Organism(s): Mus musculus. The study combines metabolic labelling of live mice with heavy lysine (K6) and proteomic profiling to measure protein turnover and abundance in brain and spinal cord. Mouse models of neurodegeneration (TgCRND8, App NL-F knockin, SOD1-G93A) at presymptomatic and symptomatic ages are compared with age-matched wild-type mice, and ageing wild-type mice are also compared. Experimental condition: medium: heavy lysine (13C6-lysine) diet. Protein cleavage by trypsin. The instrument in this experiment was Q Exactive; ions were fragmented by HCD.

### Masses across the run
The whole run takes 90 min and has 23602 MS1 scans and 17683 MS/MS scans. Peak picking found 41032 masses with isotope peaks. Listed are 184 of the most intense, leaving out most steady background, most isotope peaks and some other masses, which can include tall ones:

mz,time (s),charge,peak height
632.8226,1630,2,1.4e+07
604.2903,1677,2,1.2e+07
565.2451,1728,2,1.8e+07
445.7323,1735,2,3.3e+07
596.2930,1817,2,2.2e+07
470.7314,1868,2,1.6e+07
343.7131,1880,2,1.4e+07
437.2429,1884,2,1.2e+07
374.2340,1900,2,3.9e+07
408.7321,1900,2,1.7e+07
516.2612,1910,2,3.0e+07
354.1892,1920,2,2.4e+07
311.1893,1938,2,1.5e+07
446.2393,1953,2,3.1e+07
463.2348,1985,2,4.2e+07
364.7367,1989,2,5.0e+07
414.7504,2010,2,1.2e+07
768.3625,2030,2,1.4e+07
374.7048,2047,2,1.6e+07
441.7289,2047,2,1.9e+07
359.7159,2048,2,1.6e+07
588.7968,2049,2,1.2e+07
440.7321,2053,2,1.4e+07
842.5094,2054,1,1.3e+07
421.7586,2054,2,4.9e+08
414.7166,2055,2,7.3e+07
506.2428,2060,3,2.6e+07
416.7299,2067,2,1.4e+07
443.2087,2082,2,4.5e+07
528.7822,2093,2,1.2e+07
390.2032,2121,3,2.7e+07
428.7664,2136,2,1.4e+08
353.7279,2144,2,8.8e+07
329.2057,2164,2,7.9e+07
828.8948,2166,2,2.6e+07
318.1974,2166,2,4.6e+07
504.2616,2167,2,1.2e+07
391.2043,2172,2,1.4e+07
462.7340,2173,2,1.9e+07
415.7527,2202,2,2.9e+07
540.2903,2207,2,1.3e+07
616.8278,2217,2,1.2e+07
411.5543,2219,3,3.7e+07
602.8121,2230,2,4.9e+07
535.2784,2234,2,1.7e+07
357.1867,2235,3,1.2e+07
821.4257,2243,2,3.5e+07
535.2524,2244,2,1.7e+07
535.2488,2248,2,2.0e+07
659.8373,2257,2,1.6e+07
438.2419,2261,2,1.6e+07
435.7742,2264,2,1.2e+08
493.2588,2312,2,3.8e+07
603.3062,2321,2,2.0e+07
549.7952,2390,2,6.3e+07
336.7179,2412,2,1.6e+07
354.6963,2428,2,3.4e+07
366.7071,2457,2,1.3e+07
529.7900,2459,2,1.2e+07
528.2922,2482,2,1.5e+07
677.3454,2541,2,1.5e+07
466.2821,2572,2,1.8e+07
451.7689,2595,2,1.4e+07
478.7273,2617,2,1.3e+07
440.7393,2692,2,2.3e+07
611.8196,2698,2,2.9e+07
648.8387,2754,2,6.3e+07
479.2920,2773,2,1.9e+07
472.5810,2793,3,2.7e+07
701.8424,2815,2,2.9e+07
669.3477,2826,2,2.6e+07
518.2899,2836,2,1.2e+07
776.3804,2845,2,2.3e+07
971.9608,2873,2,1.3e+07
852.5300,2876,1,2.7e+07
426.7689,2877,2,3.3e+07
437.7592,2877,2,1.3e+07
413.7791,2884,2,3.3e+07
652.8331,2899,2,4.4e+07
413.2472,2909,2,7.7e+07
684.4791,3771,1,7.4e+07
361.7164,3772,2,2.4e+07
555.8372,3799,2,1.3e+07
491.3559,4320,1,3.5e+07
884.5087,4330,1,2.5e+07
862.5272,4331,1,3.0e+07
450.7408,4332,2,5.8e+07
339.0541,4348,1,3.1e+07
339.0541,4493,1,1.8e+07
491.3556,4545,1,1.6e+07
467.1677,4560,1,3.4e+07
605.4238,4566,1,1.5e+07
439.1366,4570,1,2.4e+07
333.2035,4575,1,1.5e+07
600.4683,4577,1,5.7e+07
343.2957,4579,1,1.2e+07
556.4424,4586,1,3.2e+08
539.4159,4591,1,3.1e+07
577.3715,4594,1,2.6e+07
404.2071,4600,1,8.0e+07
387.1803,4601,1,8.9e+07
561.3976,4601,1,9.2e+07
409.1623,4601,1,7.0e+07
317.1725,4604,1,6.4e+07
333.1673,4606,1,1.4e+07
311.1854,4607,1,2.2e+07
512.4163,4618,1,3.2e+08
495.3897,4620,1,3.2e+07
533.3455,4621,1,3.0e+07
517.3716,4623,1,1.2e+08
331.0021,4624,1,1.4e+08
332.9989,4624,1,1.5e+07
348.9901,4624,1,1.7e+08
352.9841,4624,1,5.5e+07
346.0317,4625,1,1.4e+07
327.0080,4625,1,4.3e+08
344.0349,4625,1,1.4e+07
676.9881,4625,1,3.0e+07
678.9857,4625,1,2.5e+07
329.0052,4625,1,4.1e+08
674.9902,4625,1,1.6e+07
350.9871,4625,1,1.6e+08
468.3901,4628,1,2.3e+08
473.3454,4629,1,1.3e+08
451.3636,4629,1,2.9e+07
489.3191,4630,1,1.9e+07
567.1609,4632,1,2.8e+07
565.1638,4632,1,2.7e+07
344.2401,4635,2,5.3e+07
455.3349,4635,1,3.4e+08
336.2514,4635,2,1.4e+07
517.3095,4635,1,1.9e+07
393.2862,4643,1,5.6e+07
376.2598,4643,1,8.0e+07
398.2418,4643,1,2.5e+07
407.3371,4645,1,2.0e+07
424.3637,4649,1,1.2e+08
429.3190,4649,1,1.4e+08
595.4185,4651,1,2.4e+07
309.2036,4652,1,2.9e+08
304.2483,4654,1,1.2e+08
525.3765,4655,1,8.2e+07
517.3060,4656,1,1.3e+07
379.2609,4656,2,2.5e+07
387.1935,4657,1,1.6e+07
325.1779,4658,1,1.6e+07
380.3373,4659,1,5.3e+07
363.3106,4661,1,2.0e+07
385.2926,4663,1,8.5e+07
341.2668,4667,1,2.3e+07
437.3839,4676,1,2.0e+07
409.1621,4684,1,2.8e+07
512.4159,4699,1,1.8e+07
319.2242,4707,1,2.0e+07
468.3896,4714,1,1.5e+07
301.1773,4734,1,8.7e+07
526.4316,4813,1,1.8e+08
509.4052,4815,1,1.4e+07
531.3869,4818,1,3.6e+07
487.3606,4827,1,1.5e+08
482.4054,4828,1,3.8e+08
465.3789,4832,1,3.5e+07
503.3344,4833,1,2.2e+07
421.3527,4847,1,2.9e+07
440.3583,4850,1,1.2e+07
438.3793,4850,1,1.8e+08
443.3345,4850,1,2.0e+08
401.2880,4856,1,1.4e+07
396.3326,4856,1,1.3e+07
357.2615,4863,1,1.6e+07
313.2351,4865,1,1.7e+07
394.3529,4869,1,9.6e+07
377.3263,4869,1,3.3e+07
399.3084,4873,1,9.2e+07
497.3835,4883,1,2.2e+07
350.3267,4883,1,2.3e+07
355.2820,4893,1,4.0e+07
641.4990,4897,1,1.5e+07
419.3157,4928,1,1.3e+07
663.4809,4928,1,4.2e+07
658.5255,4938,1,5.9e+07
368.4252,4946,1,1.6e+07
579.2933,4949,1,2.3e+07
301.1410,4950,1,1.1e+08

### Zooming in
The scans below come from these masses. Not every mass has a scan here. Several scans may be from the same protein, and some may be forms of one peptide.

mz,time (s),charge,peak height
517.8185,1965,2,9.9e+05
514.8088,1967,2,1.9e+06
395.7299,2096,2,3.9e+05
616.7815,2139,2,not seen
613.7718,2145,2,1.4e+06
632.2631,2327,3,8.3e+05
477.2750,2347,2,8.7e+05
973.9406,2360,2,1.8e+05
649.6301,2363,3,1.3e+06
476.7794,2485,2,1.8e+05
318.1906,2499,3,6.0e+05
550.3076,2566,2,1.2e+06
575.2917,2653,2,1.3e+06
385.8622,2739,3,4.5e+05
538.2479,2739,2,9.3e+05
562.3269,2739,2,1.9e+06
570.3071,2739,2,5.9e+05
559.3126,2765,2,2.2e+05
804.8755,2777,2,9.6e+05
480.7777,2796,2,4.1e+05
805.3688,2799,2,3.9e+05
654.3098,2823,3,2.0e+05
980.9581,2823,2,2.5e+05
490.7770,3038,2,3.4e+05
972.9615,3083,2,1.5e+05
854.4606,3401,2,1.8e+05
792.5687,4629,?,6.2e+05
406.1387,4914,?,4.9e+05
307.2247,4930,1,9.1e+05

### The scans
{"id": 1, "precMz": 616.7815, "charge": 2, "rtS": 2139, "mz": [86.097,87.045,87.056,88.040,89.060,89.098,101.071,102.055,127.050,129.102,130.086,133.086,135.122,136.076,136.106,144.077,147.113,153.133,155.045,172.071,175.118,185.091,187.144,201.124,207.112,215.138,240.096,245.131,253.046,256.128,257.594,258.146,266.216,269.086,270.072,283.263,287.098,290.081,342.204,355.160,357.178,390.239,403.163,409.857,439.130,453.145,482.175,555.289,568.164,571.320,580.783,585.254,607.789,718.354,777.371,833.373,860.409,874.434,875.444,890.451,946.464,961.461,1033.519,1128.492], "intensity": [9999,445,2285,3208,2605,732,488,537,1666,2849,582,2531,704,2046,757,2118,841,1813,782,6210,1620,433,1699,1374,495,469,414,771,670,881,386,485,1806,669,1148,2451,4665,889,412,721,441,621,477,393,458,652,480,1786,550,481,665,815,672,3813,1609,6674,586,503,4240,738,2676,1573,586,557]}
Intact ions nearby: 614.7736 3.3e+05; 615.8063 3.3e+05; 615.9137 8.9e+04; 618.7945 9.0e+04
Assignment: NGDIDYC(cam)ELK(+6)
ID confidence: confident, 99%
Not ruled out: none found
Protein: Neurexin-3 (Nrxn3, Q6P9K9)
Annotated peaks:
86.097: L/I immonium
87.056: a1
88.040: D immonium
102.055: E immonium
135.122: y1-H2O
136.076: Y immonium
136.106: y1-NH3
144.077: a2
153.133: y1
155.045: b2-NH3
172.071: b2
266.216: y2
269.086: b3-H2O
270.072: b3-NH3
287.098: b3
290.081: int C(cam)E
403.163: int C(cam)EL
439.130: int DYC(cam)
453.145: int YC(cam)E
555.289: y4
718.354: y5
833.373: y6
946.464: y7

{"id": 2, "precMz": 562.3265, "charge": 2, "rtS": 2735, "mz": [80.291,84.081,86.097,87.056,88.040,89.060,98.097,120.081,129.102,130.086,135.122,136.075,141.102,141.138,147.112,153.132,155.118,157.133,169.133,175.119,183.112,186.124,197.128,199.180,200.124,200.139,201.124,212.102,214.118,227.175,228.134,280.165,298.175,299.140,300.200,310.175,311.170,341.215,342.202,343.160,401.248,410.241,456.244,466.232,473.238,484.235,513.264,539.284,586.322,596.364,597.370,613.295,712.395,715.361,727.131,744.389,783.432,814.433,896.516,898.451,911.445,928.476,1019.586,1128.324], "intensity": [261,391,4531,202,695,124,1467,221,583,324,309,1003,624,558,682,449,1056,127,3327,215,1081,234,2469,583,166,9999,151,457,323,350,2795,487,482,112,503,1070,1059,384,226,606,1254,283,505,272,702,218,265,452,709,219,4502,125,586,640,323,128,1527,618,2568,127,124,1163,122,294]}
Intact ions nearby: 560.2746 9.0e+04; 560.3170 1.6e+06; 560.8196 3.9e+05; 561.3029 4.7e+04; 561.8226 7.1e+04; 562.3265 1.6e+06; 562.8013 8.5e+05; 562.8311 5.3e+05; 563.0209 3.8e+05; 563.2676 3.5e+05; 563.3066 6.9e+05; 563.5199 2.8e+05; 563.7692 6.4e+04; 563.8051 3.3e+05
Assignment: NIIADPVTFK(+6)
ID confidence: confident, 99%
Not ruled out: none found
Protein: Neurexin-3 (Nrxn3, Q6P9K9) (or a close relative)
Annotated peaks:
86.097: L/I immonium
87.056: a1
88.040: D immonium
120.081: F immonium
135.122: y1-H2O
153.132: y1
169.133: int PV-CO
183.112: int VT-H2O
197.128: int PV
199.180: int II-CO
200.139: a2
201.124: int VT
227.175: int II
228.134: b2
280.165: int PVT-H2O
298.175: int PVT
300.200: y2
341.215: b3
401.248: y3
597.370: y5
712.395: y6
783.432: y7
896.516: y8

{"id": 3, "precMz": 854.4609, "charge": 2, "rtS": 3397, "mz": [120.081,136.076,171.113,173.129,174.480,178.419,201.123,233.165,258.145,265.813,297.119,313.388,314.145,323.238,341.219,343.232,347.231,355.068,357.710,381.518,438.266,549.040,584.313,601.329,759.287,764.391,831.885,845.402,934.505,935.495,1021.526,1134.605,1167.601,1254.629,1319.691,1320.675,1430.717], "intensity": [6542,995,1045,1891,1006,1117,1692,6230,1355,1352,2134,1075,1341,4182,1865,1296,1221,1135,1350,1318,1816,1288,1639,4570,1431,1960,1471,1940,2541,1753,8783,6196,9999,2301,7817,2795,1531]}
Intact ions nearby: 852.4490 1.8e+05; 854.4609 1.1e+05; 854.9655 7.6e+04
Assignment: LFQGQLSGLYYDGLK(+6)
ID confidence: confident, 99%
Not ruled out: none found
Protein: Neurexin-3 (Nrxn3, Q6P9K9)
Annotated peaks:
120.081: F immonium
136.076: Y immonium
171.113: int GL
173.129: int LS-CO
201.123: int LS
233.165: a2
258.145: int LSG
314.145: int QGQ
323.238: y3
438.266: y4
601.329: y5
764.391: y6
934.505: y8
1021.526: y9
1134.605: y10
1319.691: y12
1430.717: y13-NH3

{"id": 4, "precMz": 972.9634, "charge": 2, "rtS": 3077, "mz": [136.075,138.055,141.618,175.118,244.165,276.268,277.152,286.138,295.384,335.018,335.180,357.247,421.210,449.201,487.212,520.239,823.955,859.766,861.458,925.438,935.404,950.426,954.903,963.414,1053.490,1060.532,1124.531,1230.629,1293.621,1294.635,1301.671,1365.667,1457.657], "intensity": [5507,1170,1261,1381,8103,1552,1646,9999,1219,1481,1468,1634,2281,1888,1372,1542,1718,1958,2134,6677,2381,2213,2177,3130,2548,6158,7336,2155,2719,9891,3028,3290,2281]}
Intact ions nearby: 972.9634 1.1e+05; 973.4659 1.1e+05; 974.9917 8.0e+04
Assignment: GDLYMAGLAQGM(ox)YSNLPK
ID confidence: confident, 99%
Not ruled out: none found
Protein: Neurexin-3 (Nrxn3, Q6P9K9)
Annotated peaks:
136.075: Y immonium
244.165: y2
277.152: int LY
286.138: b3
357.247: y3
449.201: b4
925.438: y8
1053.490: y9
1060.532: y10-CH4SO
1124.531: y10
1294.635: y12
1301.671: y13-CH4SO
1365.667: y13

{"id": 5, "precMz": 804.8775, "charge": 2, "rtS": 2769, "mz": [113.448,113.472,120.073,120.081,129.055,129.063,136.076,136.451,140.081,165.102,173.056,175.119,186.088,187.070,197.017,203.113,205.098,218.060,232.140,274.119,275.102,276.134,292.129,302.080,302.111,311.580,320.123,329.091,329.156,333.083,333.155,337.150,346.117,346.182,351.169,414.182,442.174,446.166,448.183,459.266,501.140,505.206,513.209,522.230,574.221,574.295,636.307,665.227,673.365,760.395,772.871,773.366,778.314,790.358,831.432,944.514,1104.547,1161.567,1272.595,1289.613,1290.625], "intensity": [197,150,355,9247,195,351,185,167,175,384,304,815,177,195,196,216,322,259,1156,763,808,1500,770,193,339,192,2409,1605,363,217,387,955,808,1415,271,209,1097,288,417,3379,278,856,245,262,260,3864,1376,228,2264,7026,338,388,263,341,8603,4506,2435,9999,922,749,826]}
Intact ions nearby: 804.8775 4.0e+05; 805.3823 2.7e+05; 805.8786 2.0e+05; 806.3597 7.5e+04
Assignment: DGFQGC(cam)LASVDLNGR
ID confidence: confident, 99%
Not ruled out: none found
Protein: Neurexin-3 (Nrxn3, Q6P9K9) (or a close relative)
Annotated peaks:
120.081: F immonium
173.056: b2
175.119: y1
186.088: int QG
205.098: int GF
218.060: int GC(cam)
232.140: y2
274.119: int C(cam)L
276.134: int FQ
292.129: a3
302.111: b3-H2O
320.123: b3
329.156: y3-NH3
333.155: int GFQ
346.117: int QGC(cam)
346.182: y3
448.183: b4
459.266: y4
505.206: b5
574.295: y5
636.307: y12-H2O^2
665.227: b6
673.365: y6
760.395: y7
778.314: b7
831.432: y8
944.514: y9
1104.547: y10
1161.567: y11
1272.595: y12-NH3
1289.613: y12
1290.625: y12 M+1

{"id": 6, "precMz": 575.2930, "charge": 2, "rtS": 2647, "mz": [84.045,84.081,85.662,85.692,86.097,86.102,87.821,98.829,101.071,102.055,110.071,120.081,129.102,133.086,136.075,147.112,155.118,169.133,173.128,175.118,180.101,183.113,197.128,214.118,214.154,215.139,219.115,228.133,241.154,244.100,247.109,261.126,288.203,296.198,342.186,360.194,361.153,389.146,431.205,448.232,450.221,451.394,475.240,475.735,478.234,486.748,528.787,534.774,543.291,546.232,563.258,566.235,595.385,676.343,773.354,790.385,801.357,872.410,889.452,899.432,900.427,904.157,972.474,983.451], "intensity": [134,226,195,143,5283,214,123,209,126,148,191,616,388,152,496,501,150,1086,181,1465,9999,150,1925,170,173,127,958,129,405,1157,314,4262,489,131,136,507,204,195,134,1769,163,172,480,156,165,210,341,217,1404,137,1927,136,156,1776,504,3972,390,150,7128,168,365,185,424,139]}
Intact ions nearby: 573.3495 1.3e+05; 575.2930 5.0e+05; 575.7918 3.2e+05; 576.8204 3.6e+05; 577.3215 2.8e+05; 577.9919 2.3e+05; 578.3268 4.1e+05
Assignment: LM(ox)VNLDC(cam)IR
ID confidence: confident, 99%
Not ruled out: none found
Protein: Neurexin-3 (Nrxn3, Q6P9K9)
Annotated peaks:
86.097: L/I immonium
175.118: y1
197.128: b2-CH4SO
214.118: int VN
219.115: int M(ox)V-CO
228.133: int NL
247.109: int M(ox)V
261.126: b2
288.203: y2
296.198: b3-CH4SO
342.186: b3-H2O
360.194: b3
361.153: int M(ox)VN
389.146: int LDC(cam)
431.205: y3-NH3
448.232: y3
543.291: precursor-CH4SO^2
546.232: y4-NH3
563.258: y4
676.343: y5
773.354: y6-NH3
790.385: y6
889.452: y7

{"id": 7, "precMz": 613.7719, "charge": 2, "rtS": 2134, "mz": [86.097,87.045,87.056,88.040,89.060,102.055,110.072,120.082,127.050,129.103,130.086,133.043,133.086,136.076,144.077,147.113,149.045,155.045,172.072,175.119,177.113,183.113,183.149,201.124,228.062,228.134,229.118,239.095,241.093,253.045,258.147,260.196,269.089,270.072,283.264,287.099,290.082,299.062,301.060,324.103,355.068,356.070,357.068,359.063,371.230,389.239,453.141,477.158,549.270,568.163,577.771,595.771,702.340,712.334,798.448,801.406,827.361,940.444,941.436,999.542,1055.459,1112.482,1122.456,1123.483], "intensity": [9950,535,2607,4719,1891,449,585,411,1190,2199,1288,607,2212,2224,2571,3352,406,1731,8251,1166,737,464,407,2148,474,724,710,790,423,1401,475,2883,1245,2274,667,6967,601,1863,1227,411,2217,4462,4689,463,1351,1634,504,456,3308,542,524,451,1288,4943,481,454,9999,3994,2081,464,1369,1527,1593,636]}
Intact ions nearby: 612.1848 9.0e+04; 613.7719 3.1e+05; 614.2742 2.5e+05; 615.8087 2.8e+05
Compared with scan 1, this peptide measures about 6.02 Da lighter. Shared peaks include that scan's b2 and b3. Shifted by that mass: that scan's y1 to 147.113, y2 to 260.196, y4 to 549.270, y5 to 712.334, y6 to 827.361.
Assignment: NGDIDYC(cam)ELK
ID confidence: confident, 99%
Not ruled out: none found
Protein: Neurexin-3 (Nrxn3, Q6P9K9)
Annotated peaks:
86.097: L/I immonium
87.056: a1
88.040: D immonium
102.055: E immonium
129.103: y1-H2O
130.086: y1-NH3
133.043: C(cam) immonium
136.076: Y immonium
144.077: a2
147.113: y1
155.045: b2-NH3
172.072: b2
201.124: int DI-CO
229.118: int DI
260.196: y2
269.089: b3-H2O
270.072: b3-NH3
287.099: b3
290.082: int C(cam)E
324.103: int YC(cam)
371.230: y3-H2O
389.239: y3
453.141: int YC(cam)E
549.270: y4
712.334: y5
827.361: y6
940.444: y7
1112.482: y9

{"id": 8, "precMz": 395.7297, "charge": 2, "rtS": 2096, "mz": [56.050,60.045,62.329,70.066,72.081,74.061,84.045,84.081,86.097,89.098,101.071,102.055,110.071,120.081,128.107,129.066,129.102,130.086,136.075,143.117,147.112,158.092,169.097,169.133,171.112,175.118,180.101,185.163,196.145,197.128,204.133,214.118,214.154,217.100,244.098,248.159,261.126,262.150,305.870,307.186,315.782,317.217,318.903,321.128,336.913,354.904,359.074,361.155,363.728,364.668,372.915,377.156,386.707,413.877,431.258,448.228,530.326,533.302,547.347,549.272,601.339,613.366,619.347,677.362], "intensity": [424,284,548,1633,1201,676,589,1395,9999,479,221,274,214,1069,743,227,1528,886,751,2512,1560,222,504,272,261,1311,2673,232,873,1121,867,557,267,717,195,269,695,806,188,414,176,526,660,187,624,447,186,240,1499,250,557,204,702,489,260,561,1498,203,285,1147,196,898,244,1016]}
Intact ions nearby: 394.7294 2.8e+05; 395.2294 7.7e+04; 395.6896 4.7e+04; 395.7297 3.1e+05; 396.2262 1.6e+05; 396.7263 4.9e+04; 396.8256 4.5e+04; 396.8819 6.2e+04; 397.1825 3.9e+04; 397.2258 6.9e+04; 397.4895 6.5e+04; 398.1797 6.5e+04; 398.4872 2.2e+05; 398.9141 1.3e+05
Assignment: LM(ox)VNLGK
ID confidence: confident, 99%
Not ruled out: none found
Protein: a variant or close relative of Neurexin-3 (Nrxn3, Q6P9K9)
Annotated peaks:
72.081: V immonium
84.081: K-NH3 immonium
86.097: L/I immonium
129.102: y1-H2O
130.086: y1-NH3
147.112: y1
197.128: b2-CH4SO
204.133: y2
261.126: b2
317.217: y3
361.155: int M(ox)VN
363.728: precursor-CH4SO^2
431.258: y4
530.326: y5
613.366: y6-CH4SO
677.362: y6

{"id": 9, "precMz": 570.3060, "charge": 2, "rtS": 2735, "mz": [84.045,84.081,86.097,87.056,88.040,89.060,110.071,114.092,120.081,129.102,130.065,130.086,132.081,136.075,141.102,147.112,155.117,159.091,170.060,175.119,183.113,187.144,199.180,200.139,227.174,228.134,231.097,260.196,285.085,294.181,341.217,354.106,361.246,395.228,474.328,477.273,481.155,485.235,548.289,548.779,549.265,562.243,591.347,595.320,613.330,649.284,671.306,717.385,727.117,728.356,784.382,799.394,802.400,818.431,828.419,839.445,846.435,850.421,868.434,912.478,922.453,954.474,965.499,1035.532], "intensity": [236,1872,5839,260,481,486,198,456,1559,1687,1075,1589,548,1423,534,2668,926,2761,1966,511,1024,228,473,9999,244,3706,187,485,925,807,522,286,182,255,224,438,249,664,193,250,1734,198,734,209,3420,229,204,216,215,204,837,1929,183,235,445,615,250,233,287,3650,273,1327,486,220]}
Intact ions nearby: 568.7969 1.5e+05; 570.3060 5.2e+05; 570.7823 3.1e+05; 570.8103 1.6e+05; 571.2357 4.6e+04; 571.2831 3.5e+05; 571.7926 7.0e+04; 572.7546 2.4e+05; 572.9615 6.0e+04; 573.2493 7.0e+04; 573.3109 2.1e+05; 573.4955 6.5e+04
Against scan 2, this peptide measures about 15.96 Da heavier. Recurring here: that scan's b2 and b3. Moved by the same mass: scan 2's y6 to 728.356, y7 to 799.394, y8 to 912.478.
Assignment: NIIADPVTFK + a sodium ion in place of a proton (+21.982 Da) (site open)
ID confidence: fairly confident, 90%
Not ruled out: none found
Protein: Neurexin-3 (Nrxn3, Q6P9K9) (or a close relative)
Annotated peaks:
84.081: K-NH3 immonium
86.097: L/I immonium
87.056: a1
120.081: F immonium
129.102: y1-H2O
130.086: y1-NH3
147.112: y1
199.180: int II-CO
200.139: a2
227.174: int II
228.134: b2
294.181: y2
341.217: b3
395.228: y3
477.273: y4-NH3
549.265: b5
591.347: y5
728.356: y6
799.394: y7
818.431: a8
828.419: b8-H2O
846.435: b8
912.478: y8

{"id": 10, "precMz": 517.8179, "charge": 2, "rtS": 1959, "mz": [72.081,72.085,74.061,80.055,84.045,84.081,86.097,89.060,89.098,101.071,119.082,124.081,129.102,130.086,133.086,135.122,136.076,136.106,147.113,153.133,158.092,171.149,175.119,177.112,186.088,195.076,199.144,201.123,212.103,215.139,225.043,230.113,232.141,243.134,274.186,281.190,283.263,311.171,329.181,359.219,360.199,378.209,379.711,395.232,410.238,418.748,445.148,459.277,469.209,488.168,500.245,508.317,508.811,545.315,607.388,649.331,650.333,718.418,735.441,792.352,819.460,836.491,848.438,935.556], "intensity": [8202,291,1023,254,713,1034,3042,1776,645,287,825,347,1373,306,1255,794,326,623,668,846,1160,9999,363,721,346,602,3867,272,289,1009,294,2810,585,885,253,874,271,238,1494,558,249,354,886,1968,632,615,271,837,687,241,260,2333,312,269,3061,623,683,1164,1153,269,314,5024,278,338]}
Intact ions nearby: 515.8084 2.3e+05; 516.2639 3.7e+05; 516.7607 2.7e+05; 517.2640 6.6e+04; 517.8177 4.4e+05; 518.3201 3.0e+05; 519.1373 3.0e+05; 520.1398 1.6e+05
Assignment: VVTQVINGAK(+6)
ID confidence: confident, 99%
Not ruled out: none found
Protein: Neurexin-3 (Nrxn3, Q6P9K9)
Annotated peaks:
72.081: V immonium
74.061: T immonium
84.045: Q-NH3 immonium
86.097: L/I immonium
101.071: Q immonium
135.122: y1-H2O
136.106: y1-NH3
153.133: y1
171.149: a2
199.144: b2
201.123: int VT
212.103: int TQ-H2O
230.113: int TQ
281.190: y3
311.171: int VTQ-H2O
329.181: int VTQ
378.209: y4-NH3
395.232: y4
410.238: b4-H2O
418.748: y8^2
459.277: y9-H2O^2
508.317: y5
508.811: precursor-H2O^2
607.388: y6
718.418: y7-NH3
735.441: y7
819.460: y8-NH3
836.491: y8
935.556: y9

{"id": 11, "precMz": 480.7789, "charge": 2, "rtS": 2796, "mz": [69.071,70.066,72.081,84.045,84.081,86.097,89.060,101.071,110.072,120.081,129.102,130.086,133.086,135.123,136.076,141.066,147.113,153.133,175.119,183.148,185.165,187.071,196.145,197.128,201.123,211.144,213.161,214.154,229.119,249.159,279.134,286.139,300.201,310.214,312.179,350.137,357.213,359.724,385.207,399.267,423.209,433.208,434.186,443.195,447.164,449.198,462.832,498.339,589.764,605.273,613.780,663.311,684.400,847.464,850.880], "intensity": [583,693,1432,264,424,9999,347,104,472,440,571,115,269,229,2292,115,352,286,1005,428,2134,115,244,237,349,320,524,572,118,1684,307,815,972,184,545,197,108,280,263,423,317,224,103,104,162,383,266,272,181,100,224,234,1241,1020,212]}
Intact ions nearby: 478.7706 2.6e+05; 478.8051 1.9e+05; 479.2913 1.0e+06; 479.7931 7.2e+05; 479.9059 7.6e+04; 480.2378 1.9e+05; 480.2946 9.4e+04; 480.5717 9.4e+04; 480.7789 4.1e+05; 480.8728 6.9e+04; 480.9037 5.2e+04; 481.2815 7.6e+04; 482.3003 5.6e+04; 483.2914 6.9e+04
Assignment: IYGEVVFK(+6)
ID confidence: fairly confident, 90%
Not ruled out: none found
Protein: Neurexin-3 (Nrxn3, Q6P9K9)
Annotated peaks:
72.081: V immonium
84.045: E-H2O immonium
86.097: L/I immonium
120.081: F immonium
135.123: y1-H2O
136.076: Y immonium
153.133: y1
187.071: int GE
201.123: int EV-CO
229.119: int EV
249.159: a2
286.139: int GEV
300.201: y2
350.137: int YGE
385.207: int GEVV
399.267: y3
498.339: y4
684.400: y6
847.464: y7

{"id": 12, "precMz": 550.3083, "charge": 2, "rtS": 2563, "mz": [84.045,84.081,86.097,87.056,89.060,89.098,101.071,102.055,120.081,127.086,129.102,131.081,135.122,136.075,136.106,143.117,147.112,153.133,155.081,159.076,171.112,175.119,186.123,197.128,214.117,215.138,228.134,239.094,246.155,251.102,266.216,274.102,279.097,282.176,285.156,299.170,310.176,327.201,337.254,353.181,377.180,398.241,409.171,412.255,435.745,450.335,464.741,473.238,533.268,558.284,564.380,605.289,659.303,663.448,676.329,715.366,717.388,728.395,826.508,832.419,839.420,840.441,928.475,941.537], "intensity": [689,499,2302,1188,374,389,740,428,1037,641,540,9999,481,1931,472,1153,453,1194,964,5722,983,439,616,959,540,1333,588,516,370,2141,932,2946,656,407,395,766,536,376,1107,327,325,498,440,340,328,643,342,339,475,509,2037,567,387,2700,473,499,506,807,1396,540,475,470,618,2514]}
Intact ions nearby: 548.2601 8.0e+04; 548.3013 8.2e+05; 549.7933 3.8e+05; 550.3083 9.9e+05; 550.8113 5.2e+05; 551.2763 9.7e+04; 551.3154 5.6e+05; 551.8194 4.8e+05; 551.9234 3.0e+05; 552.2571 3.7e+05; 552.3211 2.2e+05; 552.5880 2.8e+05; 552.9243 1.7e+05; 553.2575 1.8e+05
Assignment: SADYVNLALK(+6)
ID confidence: confident, 99%
Not ruled out: none found
Protein: Neurexin-3 (Nrxn3, Q6P9K9) (or a close relative)
Annotated peaks:
86.097: L/I immonium
87.056: N immonium
131.081: a2
135.122: y1-H2O
136.075: Y immonium
136.106: y1-NH3
153.133: y1
159.076: b2
186.123: int VN-CO
214.117: int VN
228.134: int NL
251.102: int DY-CO
266.216: y2
274.102: b3
279.097: int DY
299.170: int NLA
327.201: int VNL
337.254: y3
377.180: int YVN
398.241: int VNLA
412.255: int NLAL
450.335: y4
564.380: y5
663.448: y6
826.508: y7
941.537: y8

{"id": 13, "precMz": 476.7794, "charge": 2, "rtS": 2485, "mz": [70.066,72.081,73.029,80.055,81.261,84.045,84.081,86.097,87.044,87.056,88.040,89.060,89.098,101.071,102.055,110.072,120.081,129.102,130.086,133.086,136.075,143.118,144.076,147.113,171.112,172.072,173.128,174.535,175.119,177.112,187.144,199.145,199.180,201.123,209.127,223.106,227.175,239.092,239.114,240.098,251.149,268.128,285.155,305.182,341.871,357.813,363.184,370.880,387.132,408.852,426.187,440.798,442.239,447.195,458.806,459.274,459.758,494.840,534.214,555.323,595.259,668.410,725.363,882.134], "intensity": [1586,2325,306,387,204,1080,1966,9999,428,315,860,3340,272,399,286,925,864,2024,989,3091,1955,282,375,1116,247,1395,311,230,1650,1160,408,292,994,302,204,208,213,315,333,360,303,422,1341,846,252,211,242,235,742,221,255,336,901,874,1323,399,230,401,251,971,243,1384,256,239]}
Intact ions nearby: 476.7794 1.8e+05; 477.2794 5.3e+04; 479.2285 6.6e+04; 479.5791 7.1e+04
Assignment: NGLILHTGK
ID confidence: confident, 99%
Not ruled out: none found
Protein: Neurexin-3 (Nrxn3, Q6P9K9)
Annotated peaks:
84.081: K-NH3 immonium
86.097: L/I immonium
87.056: a1
110.072: H immonium
129.102: y1-H2O
130.086: y1-NH3
144.076: a2
147.113: y1
172.072: b2
268.128: b3-NH3
285.155: b3
305.182: y3
442.239: y4
555.323: y5
668.410: y6

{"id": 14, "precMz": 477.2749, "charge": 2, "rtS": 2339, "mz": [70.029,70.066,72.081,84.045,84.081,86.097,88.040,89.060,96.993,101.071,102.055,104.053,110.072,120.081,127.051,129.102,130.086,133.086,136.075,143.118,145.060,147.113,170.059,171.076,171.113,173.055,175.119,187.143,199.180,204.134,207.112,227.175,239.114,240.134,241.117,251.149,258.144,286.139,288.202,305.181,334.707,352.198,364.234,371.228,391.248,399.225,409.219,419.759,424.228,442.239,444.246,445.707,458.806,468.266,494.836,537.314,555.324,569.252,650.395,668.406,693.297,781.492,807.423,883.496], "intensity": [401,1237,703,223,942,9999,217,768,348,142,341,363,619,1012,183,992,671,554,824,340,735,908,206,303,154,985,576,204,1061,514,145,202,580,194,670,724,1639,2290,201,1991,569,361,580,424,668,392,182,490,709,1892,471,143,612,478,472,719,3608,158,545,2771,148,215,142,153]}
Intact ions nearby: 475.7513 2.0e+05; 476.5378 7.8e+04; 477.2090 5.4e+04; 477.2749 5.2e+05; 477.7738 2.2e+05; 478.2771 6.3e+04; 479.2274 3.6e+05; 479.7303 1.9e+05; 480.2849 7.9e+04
Compared with scan 13, the neutral mass is about 0.99 Da heavier. Shared peaks include that scan's y1, y3, y4, y5 and y6. Shifted by that mass: scan 13's b3 to 286.139.
Assignment: N(deam)GLILHTGK
ID confidence: confident, 99%
Not ruled out: none found
Protein: Neurexin-3 (Nrxn3, Q6P9K9)
Annotated peaks:
84.081: K-NH3 immonium
86.097: L/I immonium
88.040: a1
110.072: H immonium
129.102: y1-H2O
130.086: y1-NH3
143.118: int GL-CO
145.060: a2
147.113: y1
171.113: int GL
173.055: b2
199.180: int LI-CO
204.134: y2
227.175: int LI
239.114: int HT
251.149: int LH
258.144: a3
286.139: b3
305.181: y3
334.707: y6^2
352.198: int LHT
364.234: int ILH
371.228: a4
391.248: y7^2
399.225: b4
409.219: int LHTG
419.759: y8^2
424.228: y4-H2O
442.239: y4
468.266: precursor-H2O^2
537.314: y5-H2O
555.324: y5
650.395: y6-H2O
668.406: y6
781.492: y7

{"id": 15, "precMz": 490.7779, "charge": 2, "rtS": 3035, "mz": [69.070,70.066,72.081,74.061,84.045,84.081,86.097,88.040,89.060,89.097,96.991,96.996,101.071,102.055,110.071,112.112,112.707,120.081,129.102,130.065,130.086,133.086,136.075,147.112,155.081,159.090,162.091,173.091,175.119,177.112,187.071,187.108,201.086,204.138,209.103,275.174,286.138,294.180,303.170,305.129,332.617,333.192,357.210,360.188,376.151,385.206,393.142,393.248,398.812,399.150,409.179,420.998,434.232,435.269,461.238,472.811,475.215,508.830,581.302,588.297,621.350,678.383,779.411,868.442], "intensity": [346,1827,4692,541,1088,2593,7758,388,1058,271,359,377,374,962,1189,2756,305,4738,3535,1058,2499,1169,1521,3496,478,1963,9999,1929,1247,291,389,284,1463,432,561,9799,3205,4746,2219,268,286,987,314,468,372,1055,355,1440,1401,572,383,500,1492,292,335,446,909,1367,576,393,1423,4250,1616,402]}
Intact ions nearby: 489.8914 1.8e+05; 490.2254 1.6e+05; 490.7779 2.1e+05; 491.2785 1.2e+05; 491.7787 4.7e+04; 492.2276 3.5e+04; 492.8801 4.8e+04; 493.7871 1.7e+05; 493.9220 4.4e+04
Assignment: (+26)-IYGEVVFK
ID confidence: leaning, 75%
Not ruled out: none found
Protein: Neurexin-3 (Nrxn3, Q6P9K9), if the peptide is right
Annotated peaks:
72.081: V immonium
84.045: E-H2O immonium
84.081: K-NH3 immonium
86.097: L/I immonium
102.055: E immonium
112.112: a1
120.081: F immonium
129.102: y1-H2O
130.086: y1-NH3
136.075: Y immonium
147.112: y1
187.071: int GE
275.174: a2
286.138: int GEV
294.180: y2
303.170: b2
360.188: b3
385.206: int GEVV
393.248: y3
588.297: b5
621.350: y5
678.383: y6

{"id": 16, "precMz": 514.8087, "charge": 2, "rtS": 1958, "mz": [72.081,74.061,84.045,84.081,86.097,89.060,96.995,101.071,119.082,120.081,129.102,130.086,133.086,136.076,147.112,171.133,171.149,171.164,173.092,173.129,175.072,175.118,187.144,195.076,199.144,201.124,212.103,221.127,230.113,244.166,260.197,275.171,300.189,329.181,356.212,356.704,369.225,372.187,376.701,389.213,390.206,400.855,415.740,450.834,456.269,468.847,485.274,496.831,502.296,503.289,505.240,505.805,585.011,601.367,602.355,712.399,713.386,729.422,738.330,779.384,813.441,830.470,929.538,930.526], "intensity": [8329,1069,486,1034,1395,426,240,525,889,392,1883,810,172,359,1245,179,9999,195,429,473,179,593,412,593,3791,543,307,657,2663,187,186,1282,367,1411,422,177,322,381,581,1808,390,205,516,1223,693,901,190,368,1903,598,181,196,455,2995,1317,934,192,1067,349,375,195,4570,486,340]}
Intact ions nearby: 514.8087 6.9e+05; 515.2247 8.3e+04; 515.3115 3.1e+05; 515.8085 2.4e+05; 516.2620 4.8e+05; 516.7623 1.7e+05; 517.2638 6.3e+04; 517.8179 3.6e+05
Relative to scan 10, this peptide measures about 6.02 Da lighter. The peaks in common include that scan's b2. Shifted by that mass: scan 10's y1 to 147.112, y3 to 275.171, y4 to 389.213, y5 to 502.296, y6 to 601.367.
Assignment: VVTQVINGAK
ID confidence: confident, 99%
Not ruled out: none found
Protein: Neurexin-3 (Nrxn3, Q6P9K9)
Annotated peaks:
72.081: V immonium
74.061: T immonium
84.045: Q-NH3 immonium
84.081: K-NH3 immonium
86.097: L/I immonium
101.071: Q immonium
129.102: y1-H2O
130.086: y1-NH3
147.112: y1
171.149: a2
199.144: b2
201.124: y2-NH3
212.103: int TQ-H2O
230.113: int TQ
275.171: y3
300.189: b3
329.181: int VTQ
356.704: y7-NH3^2
372.187: y4-NH3
389.213: y4
415.740: y8^2
456.269: y9-H2O^2
485.274: y5-NH3
502.296: y5
505.805: precursor-H2O^2
601.367: y6
712.399: y7-NH3
729.422: y7
813.441: y8-NH3
830.470: y8
929.538: y9

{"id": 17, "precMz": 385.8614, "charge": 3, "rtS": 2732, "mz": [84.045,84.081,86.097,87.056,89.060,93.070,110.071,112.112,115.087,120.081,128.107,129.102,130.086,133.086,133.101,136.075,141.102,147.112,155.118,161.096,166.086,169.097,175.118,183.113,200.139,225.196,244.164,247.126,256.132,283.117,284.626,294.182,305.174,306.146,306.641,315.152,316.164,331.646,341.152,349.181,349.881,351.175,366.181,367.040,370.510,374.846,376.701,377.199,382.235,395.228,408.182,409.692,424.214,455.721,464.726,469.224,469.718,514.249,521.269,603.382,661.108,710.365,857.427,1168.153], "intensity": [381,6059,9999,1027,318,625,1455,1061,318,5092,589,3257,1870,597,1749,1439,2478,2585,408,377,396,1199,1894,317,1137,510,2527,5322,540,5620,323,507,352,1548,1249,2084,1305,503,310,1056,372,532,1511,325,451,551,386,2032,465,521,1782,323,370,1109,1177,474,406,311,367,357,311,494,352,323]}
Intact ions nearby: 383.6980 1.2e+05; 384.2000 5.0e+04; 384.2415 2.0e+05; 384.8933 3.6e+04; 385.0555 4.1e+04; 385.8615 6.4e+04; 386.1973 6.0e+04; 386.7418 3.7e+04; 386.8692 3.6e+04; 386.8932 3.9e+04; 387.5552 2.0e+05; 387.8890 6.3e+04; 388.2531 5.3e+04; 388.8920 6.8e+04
Relative to scan 9, this peptide measures about 15.96 Da heavier. Recurring here: scan 9's y1, y2 and y3.
Assignment: NIIADPVTFK plus a calcium ion in place of two protons (+37.947 Da), site not determined
ID confidence: leaning, 75%
Not ruled out: none found
Protein: Neurexin-3 (Nrxn3, Q6P9K9) (or a close relative), if the peptide is right
Annotated peaks:
84.081: K-NH3 immonium
86.097: L/I immonium
87.056: a1
120.081: F immonium
129.102: y1-H2O
130.086: y1-NH3
147.112: y1
200.139: a2
294.182: y2
395.228: y3
408.182: y7^2
455.721: y8-H2O^2
464.726: y8^2
521.269: y9^2

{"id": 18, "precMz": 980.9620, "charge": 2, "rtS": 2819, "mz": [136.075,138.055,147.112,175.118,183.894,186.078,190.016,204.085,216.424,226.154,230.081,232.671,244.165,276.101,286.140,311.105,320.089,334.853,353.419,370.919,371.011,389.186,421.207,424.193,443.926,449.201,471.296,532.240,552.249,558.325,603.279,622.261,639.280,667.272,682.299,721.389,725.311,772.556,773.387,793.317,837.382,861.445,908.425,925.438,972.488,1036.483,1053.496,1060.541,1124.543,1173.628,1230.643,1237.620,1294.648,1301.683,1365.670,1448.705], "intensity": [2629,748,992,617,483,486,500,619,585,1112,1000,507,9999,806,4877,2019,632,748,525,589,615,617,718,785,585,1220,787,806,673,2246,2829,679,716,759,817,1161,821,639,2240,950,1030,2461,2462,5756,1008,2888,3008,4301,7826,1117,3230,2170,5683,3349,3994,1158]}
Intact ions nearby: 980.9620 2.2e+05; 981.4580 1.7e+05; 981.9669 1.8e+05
Against scan 4, this peptide measures about 16.00 Da heavier. Recurring here: scan 4's b3, b4, y2, y8, y9, y10, y12 and y13.
Assignment: GDLYM(ox)AGLAQGM(ox)YSNLPK
ID confidence: confident, 99%
Not ruled out: none found
Protein: Neurexin-3 (Nrxn3, Q6P9K9)
Annotated peaks:
136.075: Y immonium
147.112: y1
226.154: y2-H2O
244.165: y2
276.101: int M(ox)AG
286.140: b3
311.105: int YM(ox)
389.186: int M(ox)AGL
421.207: a4
424.193: int LYM(ox)
449.201: b4
471.296: y4
532.240: b5-CH4SO
558.325: y5
603.279: b6-CH4SO
639.280: a6
667.272: b6
721.389: y6
773.387: b8-CH4SO
837.382: b8
861.445: y8-CH4SO
908.425: b9
925.438: y8
1036.483: b10
1053.496: y9
1060.541: y10-CH4SO
1124.543: y10
1173.628: y11-CH4SO
1230.643: y12-CH4SO
1237.620: y11
1294.648: y12
1301.683: y13-CH4SO
1365.670: y13

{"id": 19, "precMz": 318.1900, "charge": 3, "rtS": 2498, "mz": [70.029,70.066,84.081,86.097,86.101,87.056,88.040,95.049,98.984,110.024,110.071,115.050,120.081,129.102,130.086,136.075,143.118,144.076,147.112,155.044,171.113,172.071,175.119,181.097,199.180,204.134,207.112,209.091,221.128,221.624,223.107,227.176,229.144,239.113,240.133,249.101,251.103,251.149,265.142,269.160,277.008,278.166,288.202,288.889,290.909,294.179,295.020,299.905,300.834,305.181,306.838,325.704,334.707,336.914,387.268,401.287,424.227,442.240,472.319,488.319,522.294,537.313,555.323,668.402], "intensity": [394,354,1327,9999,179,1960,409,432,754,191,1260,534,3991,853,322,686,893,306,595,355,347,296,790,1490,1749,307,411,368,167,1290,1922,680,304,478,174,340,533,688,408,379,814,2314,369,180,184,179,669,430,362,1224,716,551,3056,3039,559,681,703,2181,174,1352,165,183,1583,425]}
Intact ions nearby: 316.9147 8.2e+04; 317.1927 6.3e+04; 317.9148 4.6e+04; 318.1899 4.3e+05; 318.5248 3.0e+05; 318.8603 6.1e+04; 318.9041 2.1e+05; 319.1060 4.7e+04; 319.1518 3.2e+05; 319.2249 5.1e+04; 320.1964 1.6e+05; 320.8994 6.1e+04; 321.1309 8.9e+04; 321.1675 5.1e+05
The same neutral mass as scan 13, at another charge and at about the same time. The peaks in common include that scan's b2, y1, y3, y4, y5 and y6.
Assignment: NGLILHTGK
ID confidence: confident, 99%
Not ruled out: none found
Protein: Neurexin-3 (Nrxn3, Q6P9K9)
Annotated peaks:
84.081: K-NH3 immonium
86.097: L/I immonium
87.056: a1
110.071: H immonium
129.102: y1-H2O
130.086: y1-NH3
143.118: int GL-CO
144.076: a2
147.112: y1
155.044: b2-NH3
171.113: int GL
172.071: b2
199.180: int LI-CO
204.134: y2
221.624: y4^2
227.176: int LI
239.113: int HT
251.149: int LH
269.160: y5-H2O^2
278.166: y5^2
305.181: y3
325.704: y6-H2O^2
334.707: y6^2
424.227: y4-H2O
442.240: y4
537.313: y5-H2O
555.323: y5
668.402: y6

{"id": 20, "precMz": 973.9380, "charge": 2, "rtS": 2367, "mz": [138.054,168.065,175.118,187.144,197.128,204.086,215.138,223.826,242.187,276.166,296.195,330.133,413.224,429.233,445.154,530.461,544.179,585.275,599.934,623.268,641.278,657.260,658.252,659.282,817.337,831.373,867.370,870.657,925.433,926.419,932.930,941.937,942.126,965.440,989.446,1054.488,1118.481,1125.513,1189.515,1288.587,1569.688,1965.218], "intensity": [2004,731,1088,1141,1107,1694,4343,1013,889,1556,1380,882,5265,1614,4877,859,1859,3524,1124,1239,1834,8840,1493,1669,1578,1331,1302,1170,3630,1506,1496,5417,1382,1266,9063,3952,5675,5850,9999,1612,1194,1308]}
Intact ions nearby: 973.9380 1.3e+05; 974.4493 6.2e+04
Assignment: LTVDDDVAEGTM(ox)VGDHTR
ID confidence: confident, 99%
Not ruled out: none found
Protein: Neurexin-3 (Nrxn3, Q6P9K9)
Annotated peaks:
175.118: y1
187.144: a2
197.128: b2-H2O
215.138: b2
276.166: y2
296.195: b3-H2O
413.224: y3
429.233: b4
445.154: int VDDD
585.275: y5
641.278: b6-H2O
659.282: b6
817.337: y15^2
831.373: y7
941.937: precursor-CH4SO^2
989.446: y9
1054.488: y10-CH4SO
1118.481: y10
1189.515: y11
1288.587: y12

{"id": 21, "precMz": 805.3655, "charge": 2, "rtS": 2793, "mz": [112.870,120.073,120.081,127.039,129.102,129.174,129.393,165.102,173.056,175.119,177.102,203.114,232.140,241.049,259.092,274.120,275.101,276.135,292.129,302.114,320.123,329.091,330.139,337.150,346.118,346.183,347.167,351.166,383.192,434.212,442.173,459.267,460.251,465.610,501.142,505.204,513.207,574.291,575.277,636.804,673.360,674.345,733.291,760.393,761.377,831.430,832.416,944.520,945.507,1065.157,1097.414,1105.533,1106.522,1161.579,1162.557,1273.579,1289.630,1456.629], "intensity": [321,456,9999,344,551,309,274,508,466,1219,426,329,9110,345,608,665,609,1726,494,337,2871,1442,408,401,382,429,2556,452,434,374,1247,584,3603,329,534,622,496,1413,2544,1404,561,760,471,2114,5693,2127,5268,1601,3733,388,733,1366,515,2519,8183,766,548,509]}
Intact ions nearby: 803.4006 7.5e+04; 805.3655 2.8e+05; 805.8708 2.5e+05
Against scan 5, this peptide measures about 0.98 Da heavier. Shared peaks include that scan's b2, b3, b5, y1 and y2. Shifted by that mass: scan 5's y3 to 347.167, y4 to 460.251, y5 to 575.277, y6 to 674.345, y7 to 761.377.
Assignment: DGFQGC(cam)LASVDLN(deam)GR
ID confidence: confident, 99%
Not ruled out: none found
Protein: Neurexin-3 (Nrxn3, Q6P9K9) (or a close relative)
Annotated peaks:
120.081: F immonium
173.056: b2
175.119: y1
232.140: y2
274.120: int C(cam)L
276.135: int FQ
292.129: a3
302.114: b3-H2O
320.123: b3
330.139: y3-NH3
346.118: int QGC(cam)
347.167: y3
460.251: y4
505.204: b5
575.277: y5
636.804: y12-H2O^2
674.345: y6
761.377: y7
832.416: y8
945.507: y9
1105.533: y10
1162.557: y11
1273.579: y12-NH3

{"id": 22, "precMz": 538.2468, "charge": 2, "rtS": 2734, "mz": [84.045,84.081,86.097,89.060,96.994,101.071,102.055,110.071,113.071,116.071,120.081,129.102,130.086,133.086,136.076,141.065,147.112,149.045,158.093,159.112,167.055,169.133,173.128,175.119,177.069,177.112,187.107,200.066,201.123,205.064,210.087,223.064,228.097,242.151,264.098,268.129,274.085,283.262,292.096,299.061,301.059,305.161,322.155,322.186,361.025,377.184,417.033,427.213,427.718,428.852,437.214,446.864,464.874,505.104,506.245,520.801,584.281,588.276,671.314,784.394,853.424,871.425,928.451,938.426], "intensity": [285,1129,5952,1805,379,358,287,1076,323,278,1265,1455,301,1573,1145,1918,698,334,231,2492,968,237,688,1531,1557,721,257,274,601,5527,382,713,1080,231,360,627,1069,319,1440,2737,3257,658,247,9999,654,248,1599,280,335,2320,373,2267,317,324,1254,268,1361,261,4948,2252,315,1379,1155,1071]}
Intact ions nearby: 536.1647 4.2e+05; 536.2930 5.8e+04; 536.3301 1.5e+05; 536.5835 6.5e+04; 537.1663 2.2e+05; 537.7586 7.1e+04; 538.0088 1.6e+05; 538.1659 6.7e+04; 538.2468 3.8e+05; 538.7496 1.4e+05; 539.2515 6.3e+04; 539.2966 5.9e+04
Assignment: M(ox)GSISFDFR
ID confidence: confident, 99%
Not ruled out: none found
Protein: Neurexin-3 (Nrxn3, Q6P9K9)
Annotated peaks:
86.097: L/I immonium
120.081: F immonium
141.065: b2-CH4SO
158.093: y1-NH3
173.128: int SI-CO
175.119: y1
177.069: a2
201.123: int SI
205.064: b2
228.097: b3-CH4SO
264.098: a3
274.085: b3-H2O
292.096: b3
305.161: y2-NH3
322.186: y2
427.213: y7-H2O^2
437.214: y3
506.245: precursor-CH4SO^2
584.281: y4
671.314: y5
784.394: y6
853.424: y7-H2O
871.425: y7
928.451: y8

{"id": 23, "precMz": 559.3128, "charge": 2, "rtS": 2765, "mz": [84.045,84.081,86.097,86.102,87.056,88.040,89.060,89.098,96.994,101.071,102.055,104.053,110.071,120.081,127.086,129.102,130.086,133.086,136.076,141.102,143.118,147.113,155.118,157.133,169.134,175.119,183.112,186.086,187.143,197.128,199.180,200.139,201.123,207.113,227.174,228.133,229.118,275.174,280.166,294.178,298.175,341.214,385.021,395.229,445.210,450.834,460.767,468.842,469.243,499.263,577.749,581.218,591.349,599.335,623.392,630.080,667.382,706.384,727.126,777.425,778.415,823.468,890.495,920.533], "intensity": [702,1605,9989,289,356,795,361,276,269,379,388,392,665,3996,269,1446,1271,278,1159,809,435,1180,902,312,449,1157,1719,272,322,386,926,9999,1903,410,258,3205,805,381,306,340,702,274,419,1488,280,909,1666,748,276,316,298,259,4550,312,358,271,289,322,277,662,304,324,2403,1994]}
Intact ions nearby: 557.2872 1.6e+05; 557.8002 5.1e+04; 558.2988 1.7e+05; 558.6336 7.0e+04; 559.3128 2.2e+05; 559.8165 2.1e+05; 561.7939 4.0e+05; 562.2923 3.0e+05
Against scan 2, this peptide measures about 6.03 Da lighter. Shared peaks include scan 2's b2 and b3. Moved by the same mass: scan 2's y2 to 294.178, y3 to 395.229, y5 to 591.349, y6 to 706.384, y8 to 890.495.
Assignment: NIIADPVTFK
ID confidence: confident, 99%
Not ruled out: none found
Protein: Neurexin-3 (Nrxn3, Q6P9K9) (or a close relative)
Annotated peaks:
84.081: K-NH3 immonium
86.097: L/I immonium
87.056: a1
88.040: D immonium
120.081: F immonium
129.102: y1-H2O
130.086: y1-NH3
147.113: y1
169.134: int PV-CO
183.112: int VT-H2O
197.128: int PV
199.180: int II-CO
200.139: a2
201.123: int VT
227.174: int II
228.133: b2
280.166: int PVT-H2O
294.178: y2
298.175: int PVT
341.214: b3
395.229: y3
591.349: y5
706.384: y6
890.495: y8

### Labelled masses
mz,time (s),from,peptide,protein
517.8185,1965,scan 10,VVTQVINGAK(+6),Nrxn3
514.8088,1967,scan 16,VVTQVINGAK,Nrxn3
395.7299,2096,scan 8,LM(ox)VNLGK,a variant or close relative of Nrxn3
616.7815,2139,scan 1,NGDIDYC(cam)ELK(+6),Nrxn3
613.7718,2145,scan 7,NGDIDYC(cam)ELK,Nrxn3
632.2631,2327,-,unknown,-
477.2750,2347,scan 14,N(deam)GLILHTGK,Nrxn3
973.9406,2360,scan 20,LTVDDDVAEGTM(ox)VGDHTR,Nrxn3
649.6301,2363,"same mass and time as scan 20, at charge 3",LTVDDDVAEGTM(ox)VGDHTR,Nrxn3
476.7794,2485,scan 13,NGLILHTGK,Nrxn3
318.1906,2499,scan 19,NGLILHTGK,Nrxn3
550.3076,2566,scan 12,SADYVNLALK(+6),Nrxn3 (or a close relative)
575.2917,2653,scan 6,LM(ox)VNLDC(cam)IR,Nrxn3
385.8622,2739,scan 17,"NIIADPVTFK, carrying a calcium ion in place of two protons (+37.947 Da) at an undetermined site (uncertain)","Nrxn3 (or a close relative), if the peptide is right"
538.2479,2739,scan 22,M(ox)GSISFDFR,Nrxn3
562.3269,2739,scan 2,NIIADPVTFK(+6),Nrxn3 (or a close relative)
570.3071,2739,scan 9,NIIADPVTFK + a sodium ion in place of a proton (+21.982 Da) (site open),Nrxn3 (or a close relative)
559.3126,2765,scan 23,NIIADPVTFK,Nrxn3 (or a close relative)
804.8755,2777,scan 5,DGFQGC(cam)LASVDLNGR,Nrxn3 (or a close relative)
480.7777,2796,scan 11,IYGEVVFK(+6),Nrxn3
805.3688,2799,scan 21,DGFQGC(cam)LASVDLN(deam)GR,Nrxn3 (or a close relative)
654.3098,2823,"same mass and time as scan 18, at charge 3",GDLYM(ox)AGLAQGM(ox)YSNLPK,Nrxn3
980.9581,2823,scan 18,GDLYM(ox)AGLAQGM(ox)YSNLPK,Nrxn3
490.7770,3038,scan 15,(+26)-IYGEVVFK (uncertain),"Nrxn3, if the peptide is right"
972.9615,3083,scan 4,GDLYMAGLAQGM(ox)YSNLPK,Nrxn3
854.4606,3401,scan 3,LFQGQLSGLYYDGLK(+6),Nrxn3
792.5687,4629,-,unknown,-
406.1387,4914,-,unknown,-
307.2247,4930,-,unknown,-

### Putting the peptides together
- Scans 1, 2, 3, 4, 5, 6, 7, 8, 9, 10, 11, 12, 13, 14, 16, 18, 19, 20, 21, 22 and 23: 13 peptides of Neurexin-3 (Nrxn3, Q6P9K9) or of its close relatives. Scans 15 and 17 may belong here too.